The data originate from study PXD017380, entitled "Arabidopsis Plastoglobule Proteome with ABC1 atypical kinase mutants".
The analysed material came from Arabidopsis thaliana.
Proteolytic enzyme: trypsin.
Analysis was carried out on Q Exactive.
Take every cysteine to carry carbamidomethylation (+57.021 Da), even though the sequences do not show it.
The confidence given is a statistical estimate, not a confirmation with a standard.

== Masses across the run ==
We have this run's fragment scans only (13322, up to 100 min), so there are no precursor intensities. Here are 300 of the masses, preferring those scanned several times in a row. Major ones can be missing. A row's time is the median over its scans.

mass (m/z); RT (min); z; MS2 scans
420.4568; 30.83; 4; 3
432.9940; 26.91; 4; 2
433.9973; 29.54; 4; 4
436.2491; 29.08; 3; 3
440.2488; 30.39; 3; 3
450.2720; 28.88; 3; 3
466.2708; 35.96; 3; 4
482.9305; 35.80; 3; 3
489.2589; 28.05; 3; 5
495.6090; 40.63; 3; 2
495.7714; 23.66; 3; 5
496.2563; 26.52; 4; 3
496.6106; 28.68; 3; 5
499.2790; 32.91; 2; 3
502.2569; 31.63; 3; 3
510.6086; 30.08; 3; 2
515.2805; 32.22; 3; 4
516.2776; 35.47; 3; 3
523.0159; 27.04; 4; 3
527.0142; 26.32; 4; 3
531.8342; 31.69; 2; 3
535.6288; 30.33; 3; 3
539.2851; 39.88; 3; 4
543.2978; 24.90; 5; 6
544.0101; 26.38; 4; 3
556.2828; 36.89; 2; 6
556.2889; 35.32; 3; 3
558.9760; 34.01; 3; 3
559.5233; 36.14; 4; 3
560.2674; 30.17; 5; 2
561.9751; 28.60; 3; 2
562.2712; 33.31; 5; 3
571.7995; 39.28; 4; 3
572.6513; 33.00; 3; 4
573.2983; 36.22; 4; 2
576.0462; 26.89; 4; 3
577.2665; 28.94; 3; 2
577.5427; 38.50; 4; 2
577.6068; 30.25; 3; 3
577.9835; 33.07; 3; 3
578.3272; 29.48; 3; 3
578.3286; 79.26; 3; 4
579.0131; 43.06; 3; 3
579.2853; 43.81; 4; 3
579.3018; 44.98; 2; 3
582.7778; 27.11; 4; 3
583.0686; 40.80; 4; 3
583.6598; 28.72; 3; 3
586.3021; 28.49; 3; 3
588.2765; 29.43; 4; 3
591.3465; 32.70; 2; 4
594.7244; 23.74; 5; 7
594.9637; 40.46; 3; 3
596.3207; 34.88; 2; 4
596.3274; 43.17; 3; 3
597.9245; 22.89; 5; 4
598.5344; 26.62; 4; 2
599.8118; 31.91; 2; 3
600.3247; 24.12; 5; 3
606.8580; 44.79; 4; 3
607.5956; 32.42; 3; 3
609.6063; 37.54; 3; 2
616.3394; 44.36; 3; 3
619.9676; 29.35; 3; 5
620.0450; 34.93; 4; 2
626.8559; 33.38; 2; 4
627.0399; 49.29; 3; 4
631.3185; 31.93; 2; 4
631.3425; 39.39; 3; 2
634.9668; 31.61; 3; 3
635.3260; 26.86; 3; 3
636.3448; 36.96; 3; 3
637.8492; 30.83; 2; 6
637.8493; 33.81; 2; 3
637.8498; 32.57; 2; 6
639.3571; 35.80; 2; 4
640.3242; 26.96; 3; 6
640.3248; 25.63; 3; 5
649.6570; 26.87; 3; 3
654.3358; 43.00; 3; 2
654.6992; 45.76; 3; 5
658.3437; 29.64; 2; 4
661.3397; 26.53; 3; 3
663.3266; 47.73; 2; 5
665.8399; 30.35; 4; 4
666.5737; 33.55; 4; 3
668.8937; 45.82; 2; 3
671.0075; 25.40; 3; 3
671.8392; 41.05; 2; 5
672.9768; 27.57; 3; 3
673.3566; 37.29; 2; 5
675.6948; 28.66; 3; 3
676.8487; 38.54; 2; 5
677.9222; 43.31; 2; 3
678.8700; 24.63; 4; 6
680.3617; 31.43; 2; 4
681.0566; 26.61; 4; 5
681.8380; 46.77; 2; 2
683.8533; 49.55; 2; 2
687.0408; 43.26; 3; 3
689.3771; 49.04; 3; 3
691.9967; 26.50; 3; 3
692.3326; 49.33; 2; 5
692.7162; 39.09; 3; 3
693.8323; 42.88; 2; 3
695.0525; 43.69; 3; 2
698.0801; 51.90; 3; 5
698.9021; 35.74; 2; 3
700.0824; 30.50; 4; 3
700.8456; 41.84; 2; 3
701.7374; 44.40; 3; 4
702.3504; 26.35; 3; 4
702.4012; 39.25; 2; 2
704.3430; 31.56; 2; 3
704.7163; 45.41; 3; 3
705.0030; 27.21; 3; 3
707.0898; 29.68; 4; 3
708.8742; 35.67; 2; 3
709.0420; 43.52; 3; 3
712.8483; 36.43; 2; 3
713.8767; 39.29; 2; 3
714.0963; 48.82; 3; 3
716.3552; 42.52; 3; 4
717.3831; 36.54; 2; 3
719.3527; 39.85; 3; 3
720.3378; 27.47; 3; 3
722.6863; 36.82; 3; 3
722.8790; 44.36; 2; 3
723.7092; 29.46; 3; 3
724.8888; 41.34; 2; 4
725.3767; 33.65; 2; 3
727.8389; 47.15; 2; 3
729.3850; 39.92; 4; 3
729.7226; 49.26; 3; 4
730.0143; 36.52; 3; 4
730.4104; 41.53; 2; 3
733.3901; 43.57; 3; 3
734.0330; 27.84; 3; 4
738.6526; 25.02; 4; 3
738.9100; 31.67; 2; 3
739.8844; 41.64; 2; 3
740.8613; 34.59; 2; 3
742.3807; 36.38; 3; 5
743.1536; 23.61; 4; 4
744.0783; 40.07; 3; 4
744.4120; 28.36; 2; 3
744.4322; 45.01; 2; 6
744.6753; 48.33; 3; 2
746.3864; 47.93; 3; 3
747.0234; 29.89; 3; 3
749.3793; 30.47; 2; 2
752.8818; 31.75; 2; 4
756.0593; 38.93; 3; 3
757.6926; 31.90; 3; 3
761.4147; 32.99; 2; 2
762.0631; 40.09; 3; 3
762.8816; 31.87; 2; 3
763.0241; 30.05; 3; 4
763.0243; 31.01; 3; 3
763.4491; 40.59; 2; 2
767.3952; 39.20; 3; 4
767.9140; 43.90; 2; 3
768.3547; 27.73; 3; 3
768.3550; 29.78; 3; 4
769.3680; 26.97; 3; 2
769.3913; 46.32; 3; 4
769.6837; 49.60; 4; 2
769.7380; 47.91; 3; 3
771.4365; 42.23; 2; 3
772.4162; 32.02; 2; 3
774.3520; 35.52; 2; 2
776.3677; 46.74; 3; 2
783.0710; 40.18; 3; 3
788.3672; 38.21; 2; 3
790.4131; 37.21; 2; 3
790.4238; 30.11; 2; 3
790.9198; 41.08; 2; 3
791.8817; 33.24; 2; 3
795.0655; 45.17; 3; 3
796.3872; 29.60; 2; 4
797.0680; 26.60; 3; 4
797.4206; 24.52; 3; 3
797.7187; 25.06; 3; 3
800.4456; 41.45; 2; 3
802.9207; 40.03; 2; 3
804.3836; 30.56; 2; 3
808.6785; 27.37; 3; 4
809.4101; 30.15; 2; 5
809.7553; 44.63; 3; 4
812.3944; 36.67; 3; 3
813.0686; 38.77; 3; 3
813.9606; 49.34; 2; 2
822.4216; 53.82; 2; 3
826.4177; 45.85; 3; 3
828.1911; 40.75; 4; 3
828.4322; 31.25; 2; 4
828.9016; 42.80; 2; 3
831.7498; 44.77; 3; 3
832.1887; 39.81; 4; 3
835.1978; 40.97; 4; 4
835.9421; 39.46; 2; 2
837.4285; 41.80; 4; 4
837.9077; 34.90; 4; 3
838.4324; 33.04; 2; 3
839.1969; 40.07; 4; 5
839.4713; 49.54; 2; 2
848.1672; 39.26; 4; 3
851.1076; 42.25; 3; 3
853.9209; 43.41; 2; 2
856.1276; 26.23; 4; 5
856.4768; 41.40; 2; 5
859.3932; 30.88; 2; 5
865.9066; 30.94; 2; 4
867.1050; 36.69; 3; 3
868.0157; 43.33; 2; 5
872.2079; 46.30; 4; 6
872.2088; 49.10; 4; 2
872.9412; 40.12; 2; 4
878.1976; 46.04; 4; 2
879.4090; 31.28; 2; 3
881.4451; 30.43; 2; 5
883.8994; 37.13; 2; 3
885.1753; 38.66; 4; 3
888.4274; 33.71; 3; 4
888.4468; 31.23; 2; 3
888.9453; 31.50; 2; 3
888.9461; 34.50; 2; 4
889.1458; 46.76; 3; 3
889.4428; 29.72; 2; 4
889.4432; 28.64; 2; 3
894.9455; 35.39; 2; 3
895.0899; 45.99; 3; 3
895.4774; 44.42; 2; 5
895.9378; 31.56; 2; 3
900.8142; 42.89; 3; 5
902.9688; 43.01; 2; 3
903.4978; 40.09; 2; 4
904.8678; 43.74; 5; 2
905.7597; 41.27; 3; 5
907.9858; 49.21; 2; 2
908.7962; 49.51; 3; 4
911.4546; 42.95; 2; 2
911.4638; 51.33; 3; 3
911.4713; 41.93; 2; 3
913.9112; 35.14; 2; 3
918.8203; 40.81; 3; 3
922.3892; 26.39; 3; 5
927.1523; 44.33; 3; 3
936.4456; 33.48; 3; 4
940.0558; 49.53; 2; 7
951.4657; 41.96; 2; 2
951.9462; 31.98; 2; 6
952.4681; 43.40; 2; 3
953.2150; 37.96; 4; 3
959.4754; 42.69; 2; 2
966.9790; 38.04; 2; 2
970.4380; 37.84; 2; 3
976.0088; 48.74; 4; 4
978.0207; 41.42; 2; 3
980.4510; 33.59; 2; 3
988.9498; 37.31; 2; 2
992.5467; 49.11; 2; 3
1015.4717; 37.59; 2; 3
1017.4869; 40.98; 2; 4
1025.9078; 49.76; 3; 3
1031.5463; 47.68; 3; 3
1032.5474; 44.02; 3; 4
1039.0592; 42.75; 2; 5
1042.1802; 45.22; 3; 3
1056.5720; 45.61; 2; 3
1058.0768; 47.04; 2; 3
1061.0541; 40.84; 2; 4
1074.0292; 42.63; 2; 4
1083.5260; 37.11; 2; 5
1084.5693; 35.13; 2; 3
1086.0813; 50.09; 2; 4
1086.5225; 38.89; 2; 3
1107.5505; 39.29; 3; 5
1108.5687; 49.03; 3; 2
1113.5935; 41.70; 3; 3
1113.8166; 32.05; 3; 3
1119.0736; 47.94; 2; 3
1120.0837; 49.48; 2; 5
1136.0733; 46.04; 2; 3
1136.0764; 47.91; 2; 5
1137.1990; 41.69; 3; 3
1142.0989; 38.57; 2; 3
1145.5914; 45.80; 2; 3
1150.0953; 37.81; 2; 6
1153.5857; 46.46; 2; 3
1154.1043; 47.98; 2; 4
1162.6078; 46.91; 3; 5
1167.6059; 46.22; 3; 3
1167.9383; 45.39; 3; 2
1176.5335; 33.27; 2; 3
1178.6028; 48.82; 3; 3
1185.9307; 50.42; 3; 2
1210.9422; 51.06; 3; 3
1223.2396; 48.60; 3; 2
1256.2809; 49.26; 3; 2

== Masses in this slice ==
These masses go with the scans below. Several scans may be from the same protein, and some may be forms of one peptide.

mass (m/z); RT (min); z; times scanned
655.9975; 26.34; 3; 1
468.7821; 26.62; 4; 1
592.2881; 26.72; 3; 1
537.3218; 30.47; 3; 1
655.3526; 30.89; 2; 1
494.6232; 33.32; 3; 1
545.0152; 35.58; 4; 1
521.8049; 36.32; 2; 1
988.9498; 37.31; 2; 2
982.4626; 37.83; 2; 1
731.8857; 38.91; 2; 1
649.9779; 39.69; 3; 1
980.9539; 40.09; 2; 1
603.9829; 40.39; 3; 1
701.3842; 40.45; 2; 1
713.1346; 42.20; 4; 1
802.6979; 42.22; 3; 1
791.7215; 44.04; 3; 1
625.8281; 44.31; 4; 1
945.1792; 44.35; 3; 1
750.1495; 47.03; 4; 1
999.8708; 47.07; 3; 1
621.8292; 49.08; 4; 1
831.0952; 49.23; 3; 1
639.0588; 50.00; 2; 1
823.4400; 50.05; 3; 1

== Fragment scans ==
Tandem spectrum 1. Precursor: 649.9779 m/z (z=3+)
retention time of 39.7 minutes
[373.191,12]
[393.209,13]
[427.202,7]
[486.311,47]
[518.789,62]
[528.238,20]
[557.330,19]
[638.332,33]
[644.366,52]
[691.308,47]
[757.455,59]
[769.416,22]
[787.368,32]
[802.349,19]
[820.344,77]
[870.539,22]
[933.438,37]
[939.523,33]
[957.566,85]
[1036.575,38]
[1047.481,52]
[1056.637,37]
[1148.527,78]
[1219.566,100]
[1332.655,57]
Ion assignments:
  691.31 y5
  820.34 y6 +E
  933.44 y7 +I
  1047.48 y8 +N
  1148.53 y9 +T
  1219.57 y10 +A
  1332.66 y11 +L
  802.35 y6-H2O
  787.37 y13-H2O++
  373.19 int LQM
Peptide: DGALQMLATNIEYDEHK
Reliability: confident

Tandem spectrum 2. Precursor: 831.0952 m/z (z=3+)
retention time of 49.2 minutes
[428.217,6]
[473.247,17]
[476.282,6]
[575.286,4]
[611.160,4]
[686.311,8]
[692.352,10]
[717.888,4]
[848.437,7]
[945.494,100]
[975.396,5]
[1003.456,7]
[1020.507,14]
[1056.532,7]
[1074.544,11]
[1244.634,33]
Ion assignments:
  476.28 y4
  692.35 y6 +TD
  848.44 y8 +GV
  945.49 y9 +P
  473.25 y9++
  1074.54 y10 +E
  1244.63 y12 +GL
  428.22 b4
  575.29 b5 +F
  1056.53 y10-H2O
  1003.46 b9-H2O
Peptide: EAQVFDPFSILGLEPGVTDSEIK
Reliability: fairly confident

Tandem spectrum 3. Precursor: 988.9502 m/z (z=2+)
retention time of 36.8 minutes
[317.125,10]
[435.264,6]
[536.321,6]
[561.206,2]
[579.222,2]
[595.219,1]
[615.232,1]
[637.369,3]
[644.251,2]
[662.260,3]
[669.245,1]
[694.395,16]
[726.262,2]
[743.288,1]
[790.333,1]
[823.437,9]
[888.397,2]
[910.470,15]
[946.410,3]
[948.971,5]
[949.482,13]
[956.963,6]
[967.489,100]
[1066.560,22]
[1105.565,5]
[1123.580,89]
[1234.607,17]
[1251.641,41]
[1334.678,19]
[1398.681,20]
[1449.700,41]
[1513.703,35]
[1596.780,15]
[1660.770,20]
Ion assignments:
  536.32 y4
  637.37 y5 +T
  694.40 y6 +G
  823.44 y7 +E
  910.47 y8 +S
  967.49 y9 +G
  1066.56 y10 +V
  1123.58 y11 +G
  1251.64 y12 +Q
  1398.68 y13 +M[Oxidation]
  1513.70 y14 +D
  1660.77 y15 +F
  317.13 b3 +GQM
  579.22 b5 +FD
  726.26 b6 +M[Oxidation]
  949.48 y9-H2O
  1105.57 y11-H2O
  1234.61 y12-NH3
  1334.68 y13-CH4SO
  1449.70 y14-CH4SO
  1596.78 y15-CH4SO
  662.26 b6-CH4SO
  946.41 b9-CH4SO
Peptide: GQMFDM[Oxidation]QGVGSEGTTFLR
Reliability: confident

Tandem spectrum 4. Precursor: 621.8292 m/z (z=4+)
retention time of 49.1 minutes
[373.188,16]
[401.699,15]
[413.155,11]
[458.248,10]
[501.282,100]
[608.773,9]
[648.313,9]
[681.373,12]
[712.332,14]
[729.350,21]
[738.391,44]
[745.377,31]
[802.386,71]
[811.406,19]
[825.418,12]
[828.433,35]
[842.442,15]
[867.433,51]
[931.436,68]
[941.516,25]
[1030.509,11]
Ion assignments:
  501.28 y4
  648.31 y5 +M[Oxidation]
  745.38 y6 +P
  373.19 y6++
  802.39 y7 +G
  401.70 y7++
  931.44 y8 +E
  1030.51 y9 +V
  458.25 b4
  729.35 b7 +VDG
  828.43 b8 +V
  941.52 b9 +L
  681.37 y6-CH4SO
  738.39 y7-CH4SO
  867.43 y8-CH4SO
  712.33 b7-NH3
  811.41 b8-NH3
Peptide: VLNMVDGVLLVVDSVEGPM[Oxidation]PQTR
Reliability: fairly confident

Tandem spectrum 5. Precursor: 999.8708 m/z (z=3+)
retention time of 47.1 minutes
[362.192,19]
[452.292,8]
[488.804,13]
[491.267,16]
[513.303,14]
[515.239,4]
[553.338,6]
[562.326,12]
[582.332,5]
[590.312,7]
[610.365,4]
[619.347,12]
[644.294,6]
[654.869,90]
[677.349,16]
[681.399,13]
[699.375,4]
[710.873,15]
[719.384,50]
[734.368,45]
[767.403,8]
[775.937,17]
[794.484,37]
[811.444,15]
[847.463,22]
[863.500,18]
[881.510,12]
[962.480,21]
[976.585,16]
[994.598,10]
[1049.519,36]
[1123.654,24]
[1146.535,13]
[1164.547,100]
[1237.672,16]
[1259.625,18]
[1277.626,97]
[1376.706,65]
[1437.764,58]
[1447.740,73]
Ion assignments:
  590.31 y5
  677.35 y6 +S
  734.37 y7 +G
  847.46 y8 +I
  962.48 y9 +D
  1049.52 y10 +S
  1164.55 y11 +D
  1277.63 y12 +L
  1376.71 y13 +V
  1447.74 y14 +A
  452.29 b5
  553.34 b6 +T
  610.37 b7 +G
  681.40 b8 +A
  794.48 b9 +I
  881.51 b10 +S
  994.60 b11 +I
  1123.65 b12 +E
  1237.67 b13 +N
  1437.76 b15 +AE
  1146.54 y11-H2O
  1259.63 y12-H2O
  863.50 b10-H2O
  976.59 b11-H2O
Peptide: VPIAATGAISIENAEIAVLDSDIGSVESQK
Reliability: fairly confident

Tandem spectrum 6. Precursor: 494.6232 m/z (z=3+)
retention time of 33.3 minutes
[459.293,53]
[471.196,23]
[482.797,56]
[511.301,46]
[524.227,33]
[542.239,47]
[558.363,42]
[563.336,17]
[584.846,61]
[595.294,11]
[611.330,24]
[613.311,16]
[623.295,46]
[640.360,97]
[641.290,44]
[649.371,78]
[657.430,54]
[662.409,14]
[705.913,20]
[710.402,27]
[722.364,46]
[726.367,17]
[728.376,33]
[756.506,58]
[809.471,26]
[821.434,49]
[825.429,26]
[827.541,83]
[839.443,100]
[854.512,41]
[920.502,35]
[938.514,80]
Ion assignments:
  459.29 y4
  558.36 y5 +V
  657.43 y6 +V
  756.51 y7 +V
  827.54 y8 +A
  482.80 y9++ +H
  584.85 y11++ +FG
  649.37 y12++ +E
  705.91 y13++ +L
  726.37 b7
  825.43 b8 +V
  640.36 y12-H2O++
Peptide: ALEFGHAVVVVVNK
Reliability: confident

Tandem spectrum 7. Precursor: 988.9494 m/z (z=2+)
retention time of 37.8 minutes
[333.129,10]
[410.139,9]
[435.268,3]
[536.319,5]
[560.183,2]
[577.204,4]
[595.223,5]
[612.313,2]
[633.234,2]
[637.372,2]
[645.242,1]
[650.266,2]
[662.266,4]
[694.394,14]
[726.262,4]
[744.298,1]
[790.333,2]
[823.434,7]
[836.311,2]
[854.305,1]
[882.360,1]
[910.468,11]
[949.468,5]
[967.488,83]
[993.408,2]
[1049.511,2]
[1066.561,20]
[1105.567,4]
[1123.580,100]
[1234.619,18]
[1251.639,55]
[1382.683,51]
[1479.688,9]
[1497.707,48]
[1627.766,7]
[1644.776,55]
The same precursor as scan 3. A modification may sit on another residue here, which would move the fragments between the two sites. The peaks in common include that scan's y5, y6, y7, y8, y9, y10, y11 and y12.
Ion assignments:
  435.27 y3 +FLR
  536.32 y4 +T
  637.37 y5 +T
  694.39 y6 +G
  823.43 y7 +E
  910.47 y8 +S
  967.49 y9 +G
  1066.56 y10 +V
  1123.58 y11 +G
  1251.64 y12 +Q
  1382.68 y13 +M
  1497.71 y14 +D
  1644.78 y15 +F
  333.13 b3 +GQM[Oxidation]
  595.22 b5 +FD
  726.26 b6 +M
  949.47 y9-H2O
  1105.57 y11-H2O
  1234.62 y12-NH3
  1479.69 y14-H2O
  1627.77 y15-NH3
  577.20 b5-H2O
  662.27 b6-CH4SO
  836.31 b7-H2O
  410.14 int M[Oxidation]FD
Peptide: GQM[Oxidation]FDMQGVGSEGTTFLR
Reliability: confident

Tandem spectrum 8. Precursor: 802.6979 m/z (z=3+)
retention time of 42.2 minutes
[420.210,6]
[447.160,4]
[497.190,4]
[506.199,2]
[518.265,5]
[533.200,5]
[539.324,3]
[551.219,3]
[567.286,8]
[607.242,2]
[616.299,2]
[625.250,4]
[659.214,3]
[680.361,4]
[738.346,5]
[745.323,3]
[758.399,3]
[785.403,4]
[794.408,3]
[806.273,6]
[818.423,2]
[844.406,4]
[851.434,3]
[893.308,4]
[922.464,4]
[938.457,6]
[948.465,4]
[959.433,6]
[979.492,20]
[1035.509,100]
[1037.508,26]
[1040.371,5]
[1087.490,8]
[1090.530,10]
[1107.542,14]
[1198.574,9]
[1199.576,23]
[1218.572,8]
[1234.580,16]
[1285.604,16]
Ion assignments:
  420.21 y4
  567.29 y5 +F
  680.36 y6 +L
  794.41 y7 +N
  922.46 y8 +Q
  979.49 y9 +G
  1107.54 y10 +Q
  1090.53 y10-NH3
  1218.57 y11-NH3
  659.21 b6-H2O
  806.27 b7-H2O
  893.31 b8-H2O
  1040.37 b9-H2O
Peptide: ENM[Oxidation]GDNFSFLQQGQNLFSEGK
Reliability: fairly confident

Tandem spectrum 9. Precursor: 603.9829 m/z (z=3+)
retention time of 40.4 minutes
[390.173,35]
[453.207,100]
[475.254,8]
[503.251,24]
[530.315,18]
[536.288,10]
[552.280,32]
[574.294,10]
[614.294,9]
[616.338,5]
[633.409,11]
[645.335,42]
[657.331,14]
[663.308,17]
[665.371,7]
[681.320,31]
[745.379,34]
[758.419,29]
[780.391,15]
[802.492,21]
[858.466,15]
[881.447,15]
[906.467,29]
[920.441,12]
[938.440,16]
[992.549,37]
Ion assignments:
  453.21 y4
  552.28 y5 +V
  681.32 y6 +E
  780.39 y7 +V
  881.45 y8 +T
  616.34 b5
  745.38 b6 +E
  858.47 b7 +I
  663.31 y6-H2O
  503.25 int LEPY
Peptide: LLEPYEIATVEVPEAH
Reliability: confident

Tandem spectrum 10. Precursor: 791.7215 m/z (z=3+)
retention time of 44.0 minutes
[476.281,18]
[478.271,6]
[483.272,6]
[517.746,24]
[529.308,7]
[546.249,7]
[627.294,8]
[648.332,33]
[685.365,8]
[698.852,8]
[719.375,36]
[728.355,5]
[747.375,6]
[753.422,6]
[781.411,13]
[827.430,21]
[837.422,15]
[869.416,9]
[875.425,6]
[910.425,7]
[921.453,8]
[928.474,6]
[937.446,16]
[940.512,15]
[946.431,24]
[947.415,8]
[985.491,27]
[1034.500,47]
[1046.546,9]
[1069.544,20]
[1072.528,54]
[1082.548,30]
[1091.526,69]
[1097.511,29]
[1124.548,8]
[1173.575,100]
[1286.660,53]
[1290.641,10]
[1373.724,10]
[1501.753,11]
Ion assignments:
  476.28 y4
  648.33 y6 +GD
  719.38 y7 +A
  937.45 y8 +W[Dioxidation]
  1034.50 y9 +P
  517.75 y9++
  1091.53 y10 +G
  1072.53 y19++
  753.42 b8-NH3
Peptide: GTAILNTVFDSYGPW[Dioxidation]AGDISTR
Reliability: tentative

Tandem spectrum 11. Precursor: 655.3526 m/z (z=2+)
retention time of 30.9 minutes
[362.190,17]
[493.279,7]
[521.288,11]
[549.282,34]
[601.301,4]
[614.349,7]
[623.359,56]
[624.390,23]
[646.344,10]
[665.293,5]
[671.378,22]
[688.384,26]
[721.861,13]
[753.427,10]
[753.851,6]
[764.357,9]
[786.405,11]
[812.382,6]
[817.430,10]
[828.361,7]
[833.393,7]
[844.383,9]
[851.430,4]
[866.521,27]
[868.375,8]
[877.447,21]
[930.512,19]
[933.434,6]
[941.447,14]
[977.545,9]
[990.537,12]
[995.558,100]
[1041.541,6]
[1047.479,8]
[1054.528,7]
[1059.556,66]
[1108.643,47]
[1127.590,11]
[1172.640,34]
Ion assignments:
  688.38 y6
  817.43 y7 +E
  930.51 y8 +L
  1059.56 y9 +E
  1172.64 y10 +L
  493.28 b4
  624.39 y6-CH4SO
  753.43 y7-CH4SO
  995.56 y9-CH4SO
  1041.54 y9-H2O
  1108.64 y10-CH4SO
  623.36 precursor-CH4SO++
  646.34 precursor-H2O++
Peptide: HLELEPM[Oxidation]IVGR
Reliability: confident

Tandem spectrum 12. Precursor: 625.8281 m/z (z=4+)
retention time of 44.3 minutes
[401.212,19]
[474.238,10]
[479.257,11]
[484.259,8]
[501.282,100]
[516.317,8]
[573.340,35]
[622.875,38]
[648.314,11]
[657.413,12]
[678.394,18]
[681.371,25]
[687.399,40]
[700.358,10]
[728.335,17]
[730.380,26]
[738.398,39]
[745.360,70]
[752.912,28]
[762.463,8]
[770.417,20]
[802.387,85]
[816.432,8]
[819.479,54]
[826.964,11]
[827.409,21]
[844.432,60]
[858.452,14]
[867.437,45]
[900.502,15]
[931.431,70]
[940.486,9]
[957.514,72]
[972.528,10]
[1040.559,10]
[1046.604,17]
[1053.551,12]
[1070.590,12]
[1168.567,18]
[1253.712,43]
Compared with scan 4, this peptide measures about 16.00 Da heavier. Shared peaks include scan 4's y4, y5, y7 and y8. Shifted by that mass: that scan's b4 to 474.24, b7 to 745.36, b8 to 844.43, b9 to 957.51.
Ion assignments:
  501.28 y4
  648.31 y5 +M[Oxidation]
  802.39 y7 +GP
  931.43 y8 +E
  474.24 b4
  745.36 b7 +VDG
  844.43 b8 +V
  957.51 b9 +L
  1070.59 b10 +L
  484.26 y4-NH3
  681.37 y6-CH4SO
  867.44 y8-CH4SO
  1168.57 y11-CH4SO
  728.34 b7-NH3
  827.41 b8-NH3
  940.49 b9-NH3
  1053.55 b10-NH3
  816.43 a8
Peptide: VLNM[Oxidation]VDGVLLVVDSVEGPM[Oxidation]PQTR
Reliability: fairly confident

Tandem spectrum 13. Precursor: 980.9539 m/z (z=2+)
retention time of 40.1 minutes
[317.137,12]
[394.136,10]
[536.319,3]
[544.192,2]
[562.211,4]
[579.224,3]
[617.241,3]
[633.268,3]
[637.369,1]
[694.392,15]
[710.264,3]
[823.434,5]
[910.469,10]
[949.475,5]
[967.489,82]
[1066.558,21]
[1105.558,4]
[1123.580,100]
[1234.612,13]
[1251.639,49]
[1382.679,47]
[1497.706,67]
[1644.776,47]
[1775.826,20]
Against scan 7, the neutral mass is about 15.99 Da lighter. Recurring here: scan 7's y8, y9, y10, y11, y12, y13, y14 and y15. Shifted by that mass: that scan's b5 to 579.22, b6 to 710.26.
Ion assignments:
  536.32 y4
  637.37 y5 +T
  694.39 y6 +G
  823.43 y7 +E
  910.47 y8 +S
  967.49 y9 +G
  1066.56 y10 +V
  1123.58 y11 +G
  1251.64 y12 +Q
  1382.68 y13 +M
  1497.71 y14 +D
  1644.78 y15 +F
  1775.83 y16 +M
  579.22 b5
  710.26 b6 +M
  949.48 y9-H2O
  1105.56 y11-H2O
  1234.61 y12-NH3
Peptide: GQMFDMQGVGSEGTTFLR
Reliability: confident

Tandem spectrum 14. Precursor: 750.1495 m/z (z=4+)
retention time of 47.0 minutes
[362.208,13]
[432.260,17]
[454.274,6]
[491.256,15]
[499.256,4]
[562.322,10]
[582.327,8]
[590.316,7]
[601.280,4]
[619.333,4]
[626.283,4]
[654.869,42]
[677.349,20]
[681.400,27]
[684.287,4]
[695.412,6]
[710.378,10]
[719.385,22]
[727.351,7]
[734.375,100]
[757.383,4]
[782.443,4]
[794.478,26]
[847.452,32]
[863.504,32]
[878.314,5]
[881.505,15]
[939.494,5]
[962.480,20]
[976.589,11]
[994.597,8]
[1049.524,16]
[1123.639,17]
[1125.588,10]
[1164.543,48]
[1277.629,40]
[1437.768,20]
Same neutral mass as scan 5, at another charge and at about the same time. Recurring here: scan 5's y5, y6, y7, y8, y9, y10, y11 and y12.
Ion assignments:
  362.21 y3 +SQK
  590.32 y5 +VE
  677.35 y6 +S
  734.38 y7 +G
  847.45 y8 +I
  962.48 y9 +D
  1049.52 y10 +S
  1164.54 y11 +D
  1277.63 y12 +L
  681.40 b8
  794.48 b9 +I
  881.51 b10 +S
  994.60 b11 +I
  1123.64 b12 +E
  1437.77 b15 +NAE
  863.50 b10-H2O
  976.59 b11-H2O
Peptide: VPIAATGAISIENAEIAVLDSDIGSVESQK
Reliability: confident

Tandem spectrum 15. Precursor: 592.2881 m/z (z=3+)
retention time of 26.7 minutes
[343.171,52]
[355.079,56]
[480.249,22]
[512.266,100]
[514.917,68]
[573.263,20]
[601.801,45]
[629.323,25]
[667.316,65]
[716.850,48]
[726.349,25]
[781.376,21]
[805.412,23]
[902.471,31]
Ion assignments:
  512.27 y4
  805.41 y7 +GHV
  902.47 y8 +P
  480.25 y9++ +G
  601.80 y11++ +NE
  667.32 y12++ +M
  716.85 y13++ +V
  573.26 b5
Peptide: DVQVMNEGPGHVPMHK
Reliability: fairly confident

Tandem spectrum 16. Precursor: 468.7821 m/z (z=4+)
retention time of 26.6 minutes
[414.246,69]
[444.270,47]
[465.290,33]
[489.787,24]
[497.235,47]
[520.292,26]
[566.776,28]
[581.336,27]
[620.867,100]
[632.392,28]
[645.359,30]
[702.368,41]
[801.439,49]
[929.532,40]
Ion assignments:
  702.37 y6
  801.44 y7 +V
  929.53 y8 +K
  620.87 y11++ +PTI
  414.25 y11+++
  632.39 b6
Peptide: VHGKPLPTIKVEEPTVK
Reliability: fairly confident

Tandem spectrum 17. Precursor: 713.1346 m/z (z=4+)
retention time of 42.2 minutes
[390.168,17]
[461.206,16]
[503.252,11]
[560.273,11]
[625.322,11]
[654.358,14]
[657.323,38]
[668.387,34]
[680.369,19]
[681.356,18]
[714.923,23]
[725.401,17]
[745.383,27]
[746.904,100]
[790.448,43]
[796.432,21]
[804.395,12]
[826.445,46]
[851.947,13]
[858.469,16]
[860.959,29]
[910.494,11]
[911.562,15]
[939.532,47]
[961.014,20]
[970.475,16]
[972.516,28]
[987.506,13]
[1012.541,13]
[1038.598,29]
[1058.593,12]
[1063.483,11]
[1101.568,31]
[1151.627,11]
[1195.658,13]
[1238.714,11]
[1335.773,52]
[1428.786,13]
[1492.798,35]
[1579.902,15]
Relative to scan 9, this peptide measures about 1039.58 Da heavier. Recurring here: that scan's b6 and b7. Shifted by that mass: that scan's y4 to 1492.80 (y14 here).
Ion assignments:
  911.56 y9
  1058.59 y10 +M[Oxidation]
  1195.66 y11 +H
  1492.80 y14 +PEA
  746.90 y14++
  796.43 y15++ +V
  860.96 y16++ +E
  910.49 y17++ +V
  961.01 y18++ +T
  745.38 b6
  858.47 b7 +I
  1428.79 y14-CH4SO
  851.95 y16-H2O++
  1012.54 b9-H2O
  390.17 int EPY
  503.25 int LEPY
Peptide: LLEPYEIATVEVPEAHM[Oxidation]GPVVELLGK
Reliability: fairly confident

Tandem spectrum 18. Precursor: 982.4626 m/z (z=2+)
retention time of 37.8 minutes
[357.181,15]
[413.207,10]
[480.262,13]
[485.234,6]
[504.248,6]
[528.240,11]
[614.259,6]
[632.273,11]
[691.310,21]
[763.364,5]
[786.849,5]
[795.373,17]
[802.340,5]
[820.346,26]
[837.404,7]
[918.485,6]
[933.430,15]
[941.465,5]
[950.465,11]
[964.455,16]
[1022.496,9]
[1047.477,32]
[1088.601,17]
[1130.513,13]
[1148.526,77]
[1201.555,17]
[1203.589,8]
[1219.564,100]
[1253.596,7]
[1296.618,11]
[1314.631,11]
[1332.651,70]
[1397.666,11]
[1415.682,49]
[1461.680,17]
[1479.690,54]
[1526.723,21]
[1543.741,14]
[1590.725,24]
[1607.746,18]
Compared with scan 1, the neutral mass is about 16.00 Da heavier. The peaks in common include that scan's y5, y6, y7, y8, y9, y10 and y11.
Ion assignments:
  413.21 y3 +EHK
  528.24 y4 +D
  691.31 y5 +Y
  820.35 y6 +E
  933.43 y7 +I
  1047.48 y8 +N
  1148.53 y9 +T
  1219.56 y10 +A
  1332.65 y11 +L
  1479.69 y12 +M[Oxidation]
  1607.75 y13 +Q
  357.18 b4
  485.23 b5 +Q
  632.27 b6 +M[Oxidation]
  802.34 y6-H2O
  1130.51 y9-H2O
  1201.56 y10-H2O
  1314.63 y11-H2O
  1415.68 y12-CH4SO
  1461.68 y12-H2O
  1543.74 y13-CH4SO
  1590.73 y13-NH3
  795.37 y13-H2O++
  614.26 b6-H2O
  950.47 precursor-CH4SO++
Peptide: DGALQM[Oxidation]LATNIEYDEHK
Reliability: confident

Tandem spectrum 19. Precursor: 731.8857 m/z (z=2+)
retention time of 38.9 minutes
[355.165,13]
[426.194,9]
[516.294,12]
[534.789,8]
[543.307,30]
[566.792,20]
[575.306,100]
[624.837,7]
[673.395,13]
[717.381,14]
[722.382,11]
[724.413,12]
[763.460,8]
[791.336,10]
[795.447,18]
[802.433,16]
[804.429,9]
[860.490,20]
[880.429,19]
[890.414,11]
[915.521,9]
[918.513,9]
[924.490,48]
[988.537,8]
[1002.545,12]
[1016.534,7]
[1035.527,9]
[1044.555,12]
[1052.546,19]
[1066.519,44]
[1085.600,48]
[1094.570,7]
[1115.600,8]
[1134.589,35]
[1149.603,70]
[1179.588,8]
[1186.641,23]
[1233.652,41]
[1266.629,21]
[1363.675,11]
Ion assignments: -
Peptide: not identified

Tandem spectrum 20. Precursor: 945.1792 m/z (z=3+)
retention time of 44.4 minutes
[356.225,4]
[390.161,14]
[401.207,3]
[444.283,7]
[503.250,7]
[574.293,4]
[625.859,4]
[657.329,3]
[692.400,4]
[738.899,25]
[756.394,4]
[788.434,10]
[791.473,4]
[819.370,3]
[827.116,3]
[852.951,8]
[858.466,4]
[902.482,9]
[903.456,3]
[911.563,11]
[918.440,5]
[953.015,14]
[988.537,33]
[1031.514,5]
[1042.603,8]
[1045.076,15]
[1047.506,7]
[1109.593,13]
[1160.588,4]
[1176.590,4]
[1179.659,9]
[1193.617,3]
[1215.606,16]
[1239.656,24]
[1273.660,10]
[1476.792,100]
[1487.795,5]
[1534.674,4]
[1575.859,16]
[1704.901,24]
Relative to scan 17, the neutral mass is about 15.99 Da lighter. Shared peaks include that scan's b7 and y9. Moved by the same mass, divided by the ion's charge: scan 17's y10 to 1042.60, y11 to 1179.66, y14 to 1476.79, y14++ to 738.90, y15++ to 788.43.
Ion assignments:
  911.56 y9
  1042.60 y10 +M
  1179.66 y11 +H
  1476.79 y14 +PEA
  738.90 y14++
  1575.86 y15 +V
  788.43 y15++
  1704.90 y16 +E
  852.95 y16++
  902.48 y17++ +V
  953.02 y18++ +T
  988.54 y19++ +A
  1045.08 y20++ +I
  1109.59 y21++ +E
  1239.66 y23++ +PY
  858.47 b7
  1193.62 b22-H2O++
  401.21 int ATVE
  503.25 int LEPY
  574.29 int PYEIA
Peptide: LLEPYEIATVEVPEAHMGPVVELLGK
Reliability: confident

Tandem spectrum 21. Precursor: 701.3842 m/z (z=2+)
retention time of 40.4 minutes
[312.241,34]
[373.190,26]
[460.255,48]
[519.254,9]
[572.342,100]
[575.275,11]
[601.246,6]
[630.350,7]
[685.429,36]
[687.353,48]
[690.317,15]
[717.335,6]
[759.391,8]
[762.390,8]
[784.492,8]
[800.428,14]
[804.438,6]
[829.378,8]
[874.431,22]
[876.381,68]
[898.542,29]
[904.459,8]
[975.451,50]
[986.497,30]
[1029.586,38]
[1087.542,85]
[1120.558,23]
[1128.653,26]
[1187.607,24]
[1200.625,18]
Ion assignments:
  572.34 y5
  685.43 y6 +I
  784.49 y7 +V
  898.54 y8 +N
  1029.59 y9 +M
  1128.65 y10 +V
  373.19 b3 +SWV
  717.34 b6 +MNV
  601.25 b5-NH3
Peptide: SWVMNVIPTINK
Reliability: confident

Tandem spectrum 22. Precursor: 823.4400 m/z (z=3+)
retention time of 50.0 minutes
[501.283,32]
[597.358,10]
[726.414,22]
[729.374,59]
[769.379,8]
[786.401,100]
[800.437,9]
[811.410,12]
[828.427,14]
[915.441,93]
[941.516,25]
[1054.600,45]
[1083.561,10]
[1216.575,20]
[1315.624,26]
Relative to scan 4, this peptide measures about 15.99 Da lighter. Recurring here: that scan's b8, b9 and y4. Moved by the same mass: that scan's y7 to 786.40, y8 to 915.44.
Ion assignments:
  501.28 y4
  786.40 y7 +GPM
  915.44 y8 +E
  1216.58 y11 +DSV
  1315.62 y12 +V
  729.37 b7
  828.43 b8 +V
  941.52 b9 +L
  1054.60 b10 +L
  769.38 y7-NH3
  811.41 b8-NH3
  800.44 a8
Peptide: VLNMVDGVLLVVDSVEGPMPQTR
Reliability: fairly confident

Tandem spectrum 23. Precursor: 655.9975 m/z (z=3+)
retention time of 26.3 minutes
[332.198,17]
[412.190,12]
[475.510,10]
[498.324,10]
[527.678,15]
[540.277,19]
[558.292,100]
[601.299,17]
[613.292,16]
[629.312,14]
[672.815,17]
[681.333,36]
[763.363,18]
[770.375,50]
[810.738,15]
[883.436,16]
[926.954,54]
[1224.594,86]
Ion assignments:
  332.20 y3 +ANK
  558.29 y5 +PE
  770.38 y7 +PD
  1224.59 y11
  681.33 y12++ +H
  883.44 y15++ +IQY
  926.95 y16++ +S
  672.82 y12-NH3++
  412.19 int PEAN
Peptide: LSIQYHPDKNPDPEANK
Reliability: fairly confident

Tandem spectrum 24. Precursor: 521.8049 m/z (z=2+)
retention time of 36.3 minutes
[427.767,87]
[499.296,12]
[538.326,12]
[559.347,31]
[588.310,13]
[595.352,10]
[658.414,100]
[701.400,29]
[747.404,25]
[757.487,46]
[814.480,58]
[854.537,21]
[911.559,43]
Ion assignments:
  559.35 y5
  658.41 y6 +V
  757.49 y7 +V
  854.54 y8 +P
  427.77 y8++
  911.56 y9 +G
  538.33 int PVVEL
Peptide: MGPVVELLGK
Reliability: confident

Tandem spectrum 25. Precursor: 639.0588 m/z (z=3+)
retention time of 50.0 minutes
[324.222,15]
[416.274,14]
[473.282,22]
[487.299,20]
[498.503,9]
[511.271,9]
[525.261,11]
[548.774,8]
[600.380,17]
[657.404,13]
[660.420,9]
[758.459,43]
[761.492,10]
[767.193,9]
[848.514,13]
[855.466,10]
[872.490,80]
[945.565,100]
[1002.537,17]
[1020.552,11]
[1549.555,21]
Ion assignments:
  660.42 y6
  761.49 y7 +T
  848.51 y8 +S
  945.57 y9 +P
  473.28 y9++
  657.40 b6
Peptide: FSVPLILSLPSTVISLTK
Reliability: fairly confident

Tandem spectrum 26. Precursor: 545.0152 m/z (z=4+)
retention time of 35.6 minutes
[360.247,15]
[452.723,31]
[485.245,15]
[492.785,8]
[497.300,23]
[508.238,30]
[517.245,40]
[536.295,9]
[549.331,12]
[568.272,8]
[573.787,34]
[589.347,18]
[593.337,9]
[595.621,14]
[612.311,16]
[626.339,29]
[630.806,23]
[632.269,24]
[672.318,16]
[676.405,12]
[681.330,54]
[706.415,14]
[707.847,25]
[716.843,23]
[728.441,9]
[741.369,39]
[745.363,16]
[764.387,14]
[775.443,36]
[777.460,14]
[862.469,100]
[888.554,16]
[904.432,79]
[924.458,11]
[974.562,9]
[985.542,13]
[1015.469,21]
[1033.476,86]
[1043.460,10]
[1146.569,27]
Relative to scan 18, this peptide measures about 213.12 Da heavier. Recurring here: scan 18's b5 and b6. Moved by the same mass: scan 18's y3 to 626.34 (y5 here), y4 to 741.37 (y6 here), y5 to 904.43 (y7 here), y6 to 1033.48 (y8 here), y7 to 1146.57 (y9 here).
Ion assignments:
  497.30 y4
  626.34 y5 +E
  741.37 y6 +D
  904.43 y7 +Y
  452.72 y7++
  1033.48 y8 +E
  517.25 y8++
  1146.57 y9 +I
  573.79 y9++
  630.81 y10++ +N
  681.33 y11++ +T
  716.84 y12++ +A
  485.25 b5
  632.27 b6 +M[Oxidation]
  745.36 b7 +L
  1015.47 y8-H2O
  508.24 y8-H2O++
  672.32 y11-H2O++
  707.85 y12-H2O++
  764.39 y13-H2O++
Peptide: DGALQM[Oxidation]LATNIEYDEHKGR
Reliability: confident

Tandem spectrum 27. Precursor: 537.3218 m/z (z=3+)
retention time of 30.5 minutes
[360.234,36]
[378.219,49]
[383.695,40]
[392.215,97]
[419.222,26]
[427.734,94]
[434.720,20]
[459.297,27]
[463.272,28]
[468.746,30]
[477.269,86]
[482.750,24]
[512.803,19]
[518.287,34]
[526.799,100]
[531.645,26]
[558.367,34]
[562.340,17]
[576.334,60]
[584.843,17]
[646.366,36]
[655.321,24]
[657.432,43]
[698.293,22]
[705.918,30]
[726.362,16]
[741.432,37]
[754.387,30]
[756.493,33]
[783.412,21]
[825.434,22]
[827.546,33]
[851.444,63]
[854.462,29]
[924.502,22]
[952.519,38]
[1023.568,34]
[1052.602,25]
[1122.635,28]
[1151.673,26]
Compared with scan 6, the neutral mass is about 128.10 Da heavier. Shared peaks include scan 6's y4, y5, y6, y7, y8, y11++ and y13++. Shifted by that mass: scan 6's b7 to 854.46 (b8 here).
Ion assignments:
  360.23 y3 +VNK
  459.30 y4 +V
  558.37 y5 +V
  657.43 y6 +V
  756.49 y7 +V
  827.55 y8 +A
  584.84 y11++ +FGH
  705.92 y13++ +LE
  741.43 y14++ +A
  646.37 b6
  783.41 b7 +H
  392.22 b7++
  854.46 b8 +A
  427.73 b8++
  477.27 b9++ +V
  1052.60 b10 +V
  526.80 b10++
  1151.67 b11 +V
  576.33 b11++
  383.70 b7-NH3++
  419.22 b8-NH3++
  468.75 b9-NH3++
  518.29 b10-NH3++
  531.65 precursor-NH3+++
Peptide: KALEFGHAVVVVVNK
Reliability: confident

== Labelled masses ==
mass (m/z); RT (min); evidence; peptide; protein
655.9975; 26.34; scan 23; LSIQYHPDKNPDPEANK; ERDJ2A (or a close relative)
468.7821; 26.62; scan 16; VHGKPLPTIKVEEPTVK; SVR3
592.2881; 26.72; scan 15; DVQVMNEGPGHVPMHK; THIC
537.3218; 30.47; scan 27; KALEFGHAVVVVVNK; SVR3
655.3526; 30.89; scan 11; HLELEPM[Oxidation]IVGR; THIC
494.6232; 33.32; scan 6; ALEFGHAVVVVVNK; SVR3
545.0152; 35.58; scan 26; DGALQM[Oxidation]LATNIEYDEHKGR; SVR3
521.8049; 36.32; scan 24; MGPVVELLGK; SVR3
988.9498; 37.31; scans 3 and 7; GQM[Oxidation]FDMQGVGSEGTTFLR; SVR3
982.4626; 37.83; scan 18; DGALQM[Oxidation]LATNIEYDEHK; SVR3
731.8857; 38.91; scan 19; unassigned; -
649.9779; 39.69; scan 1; DGALQMLATNIEYDEHK; SVR3
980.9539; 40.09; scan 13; GQMFDMQGVGSEGTTFLR; SVR3
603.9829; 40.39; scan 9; LLEPYEIATVEVPEAH; SVR3
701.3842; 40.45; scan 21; SWVMNVIPTINK; At4g18030
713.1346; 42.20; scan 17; LLEPYEIATVEVPEAHM[Oxidation]GPVVELLGK; SVR3
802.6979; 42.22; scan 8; ENM[Oxidation]GDNFSFLQQGQNLFSEGK; 16S rRNA processing protein RimM family (A0A5S9YCN4)
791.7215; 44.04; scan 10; GTAILNTVFDSYGPW[Dioxidation]AGDISTR (only a guess); SVR3, if the peptide is right
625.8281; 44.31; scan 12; VLNM[Oxidation]VDGVLLVVDSVEGPM[Oxidation]PQTR; SVR3
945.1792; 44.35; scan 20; LLEPYEIATVEVPEAHMGPVVELLGK; SVR3
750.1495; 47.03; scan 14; VPIAATGAISIENAEIAVLDSDIGSVESQK; RPN2
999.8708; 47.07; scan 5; VPIAATGAISIENAEIAVLDSDIGSVESQK; RPN2
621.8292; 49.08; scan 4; VLNMVDGVLLVVDSVEGPM[Oxidation]PQTR; SVR3
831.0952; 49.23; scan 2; EAQVFDPFSILGLEPGVTDSEIK; ERDJ2A
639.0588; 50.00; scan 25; FSVPLILSLPSTVISLTK; RPN2
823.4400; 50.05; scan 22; VLNMVDGVLLVVDSVEGPMPQTR; SVR3

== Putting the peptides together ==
- Scans 1, 3, 4, 6, 7, 9, 12, 13, 16, 17, 18, 20, 22, 24, 26 and 27: 10 peptides of Putative elongation factor TypA-like SVR3, chloroplastic (SVR3, F4K410). These scans cover residues 165-187, 192-206, 279-297, 369-385, 473-498 and 501-518 of its 675 residues. Scan 10 may belong here too.
- Scans 2 and 23: 2 peptides of DnaJ protein ERDJ2A (ERDJ2A, Q0WT48). These scans cover residues 94-116 and 122-138 of its 687 residues. 1 of the peptides could also come from a close relative.
- Scans 5, 14 and 25: 2 peptides of Dolichyl-diphosphooligosaccharide--protein glycosyltransferase subunit 2 (RPN2, Q93Z16). These scans cover residues 308-325 and 415-444 of its 691 residues.
- Scans 11 and 15: 2 peptides of Phosphomethylpyrimidine synthase, chloroplastic (THIC, O82392). These scans cover residues 209-219 and 416-431 of its 644 residues.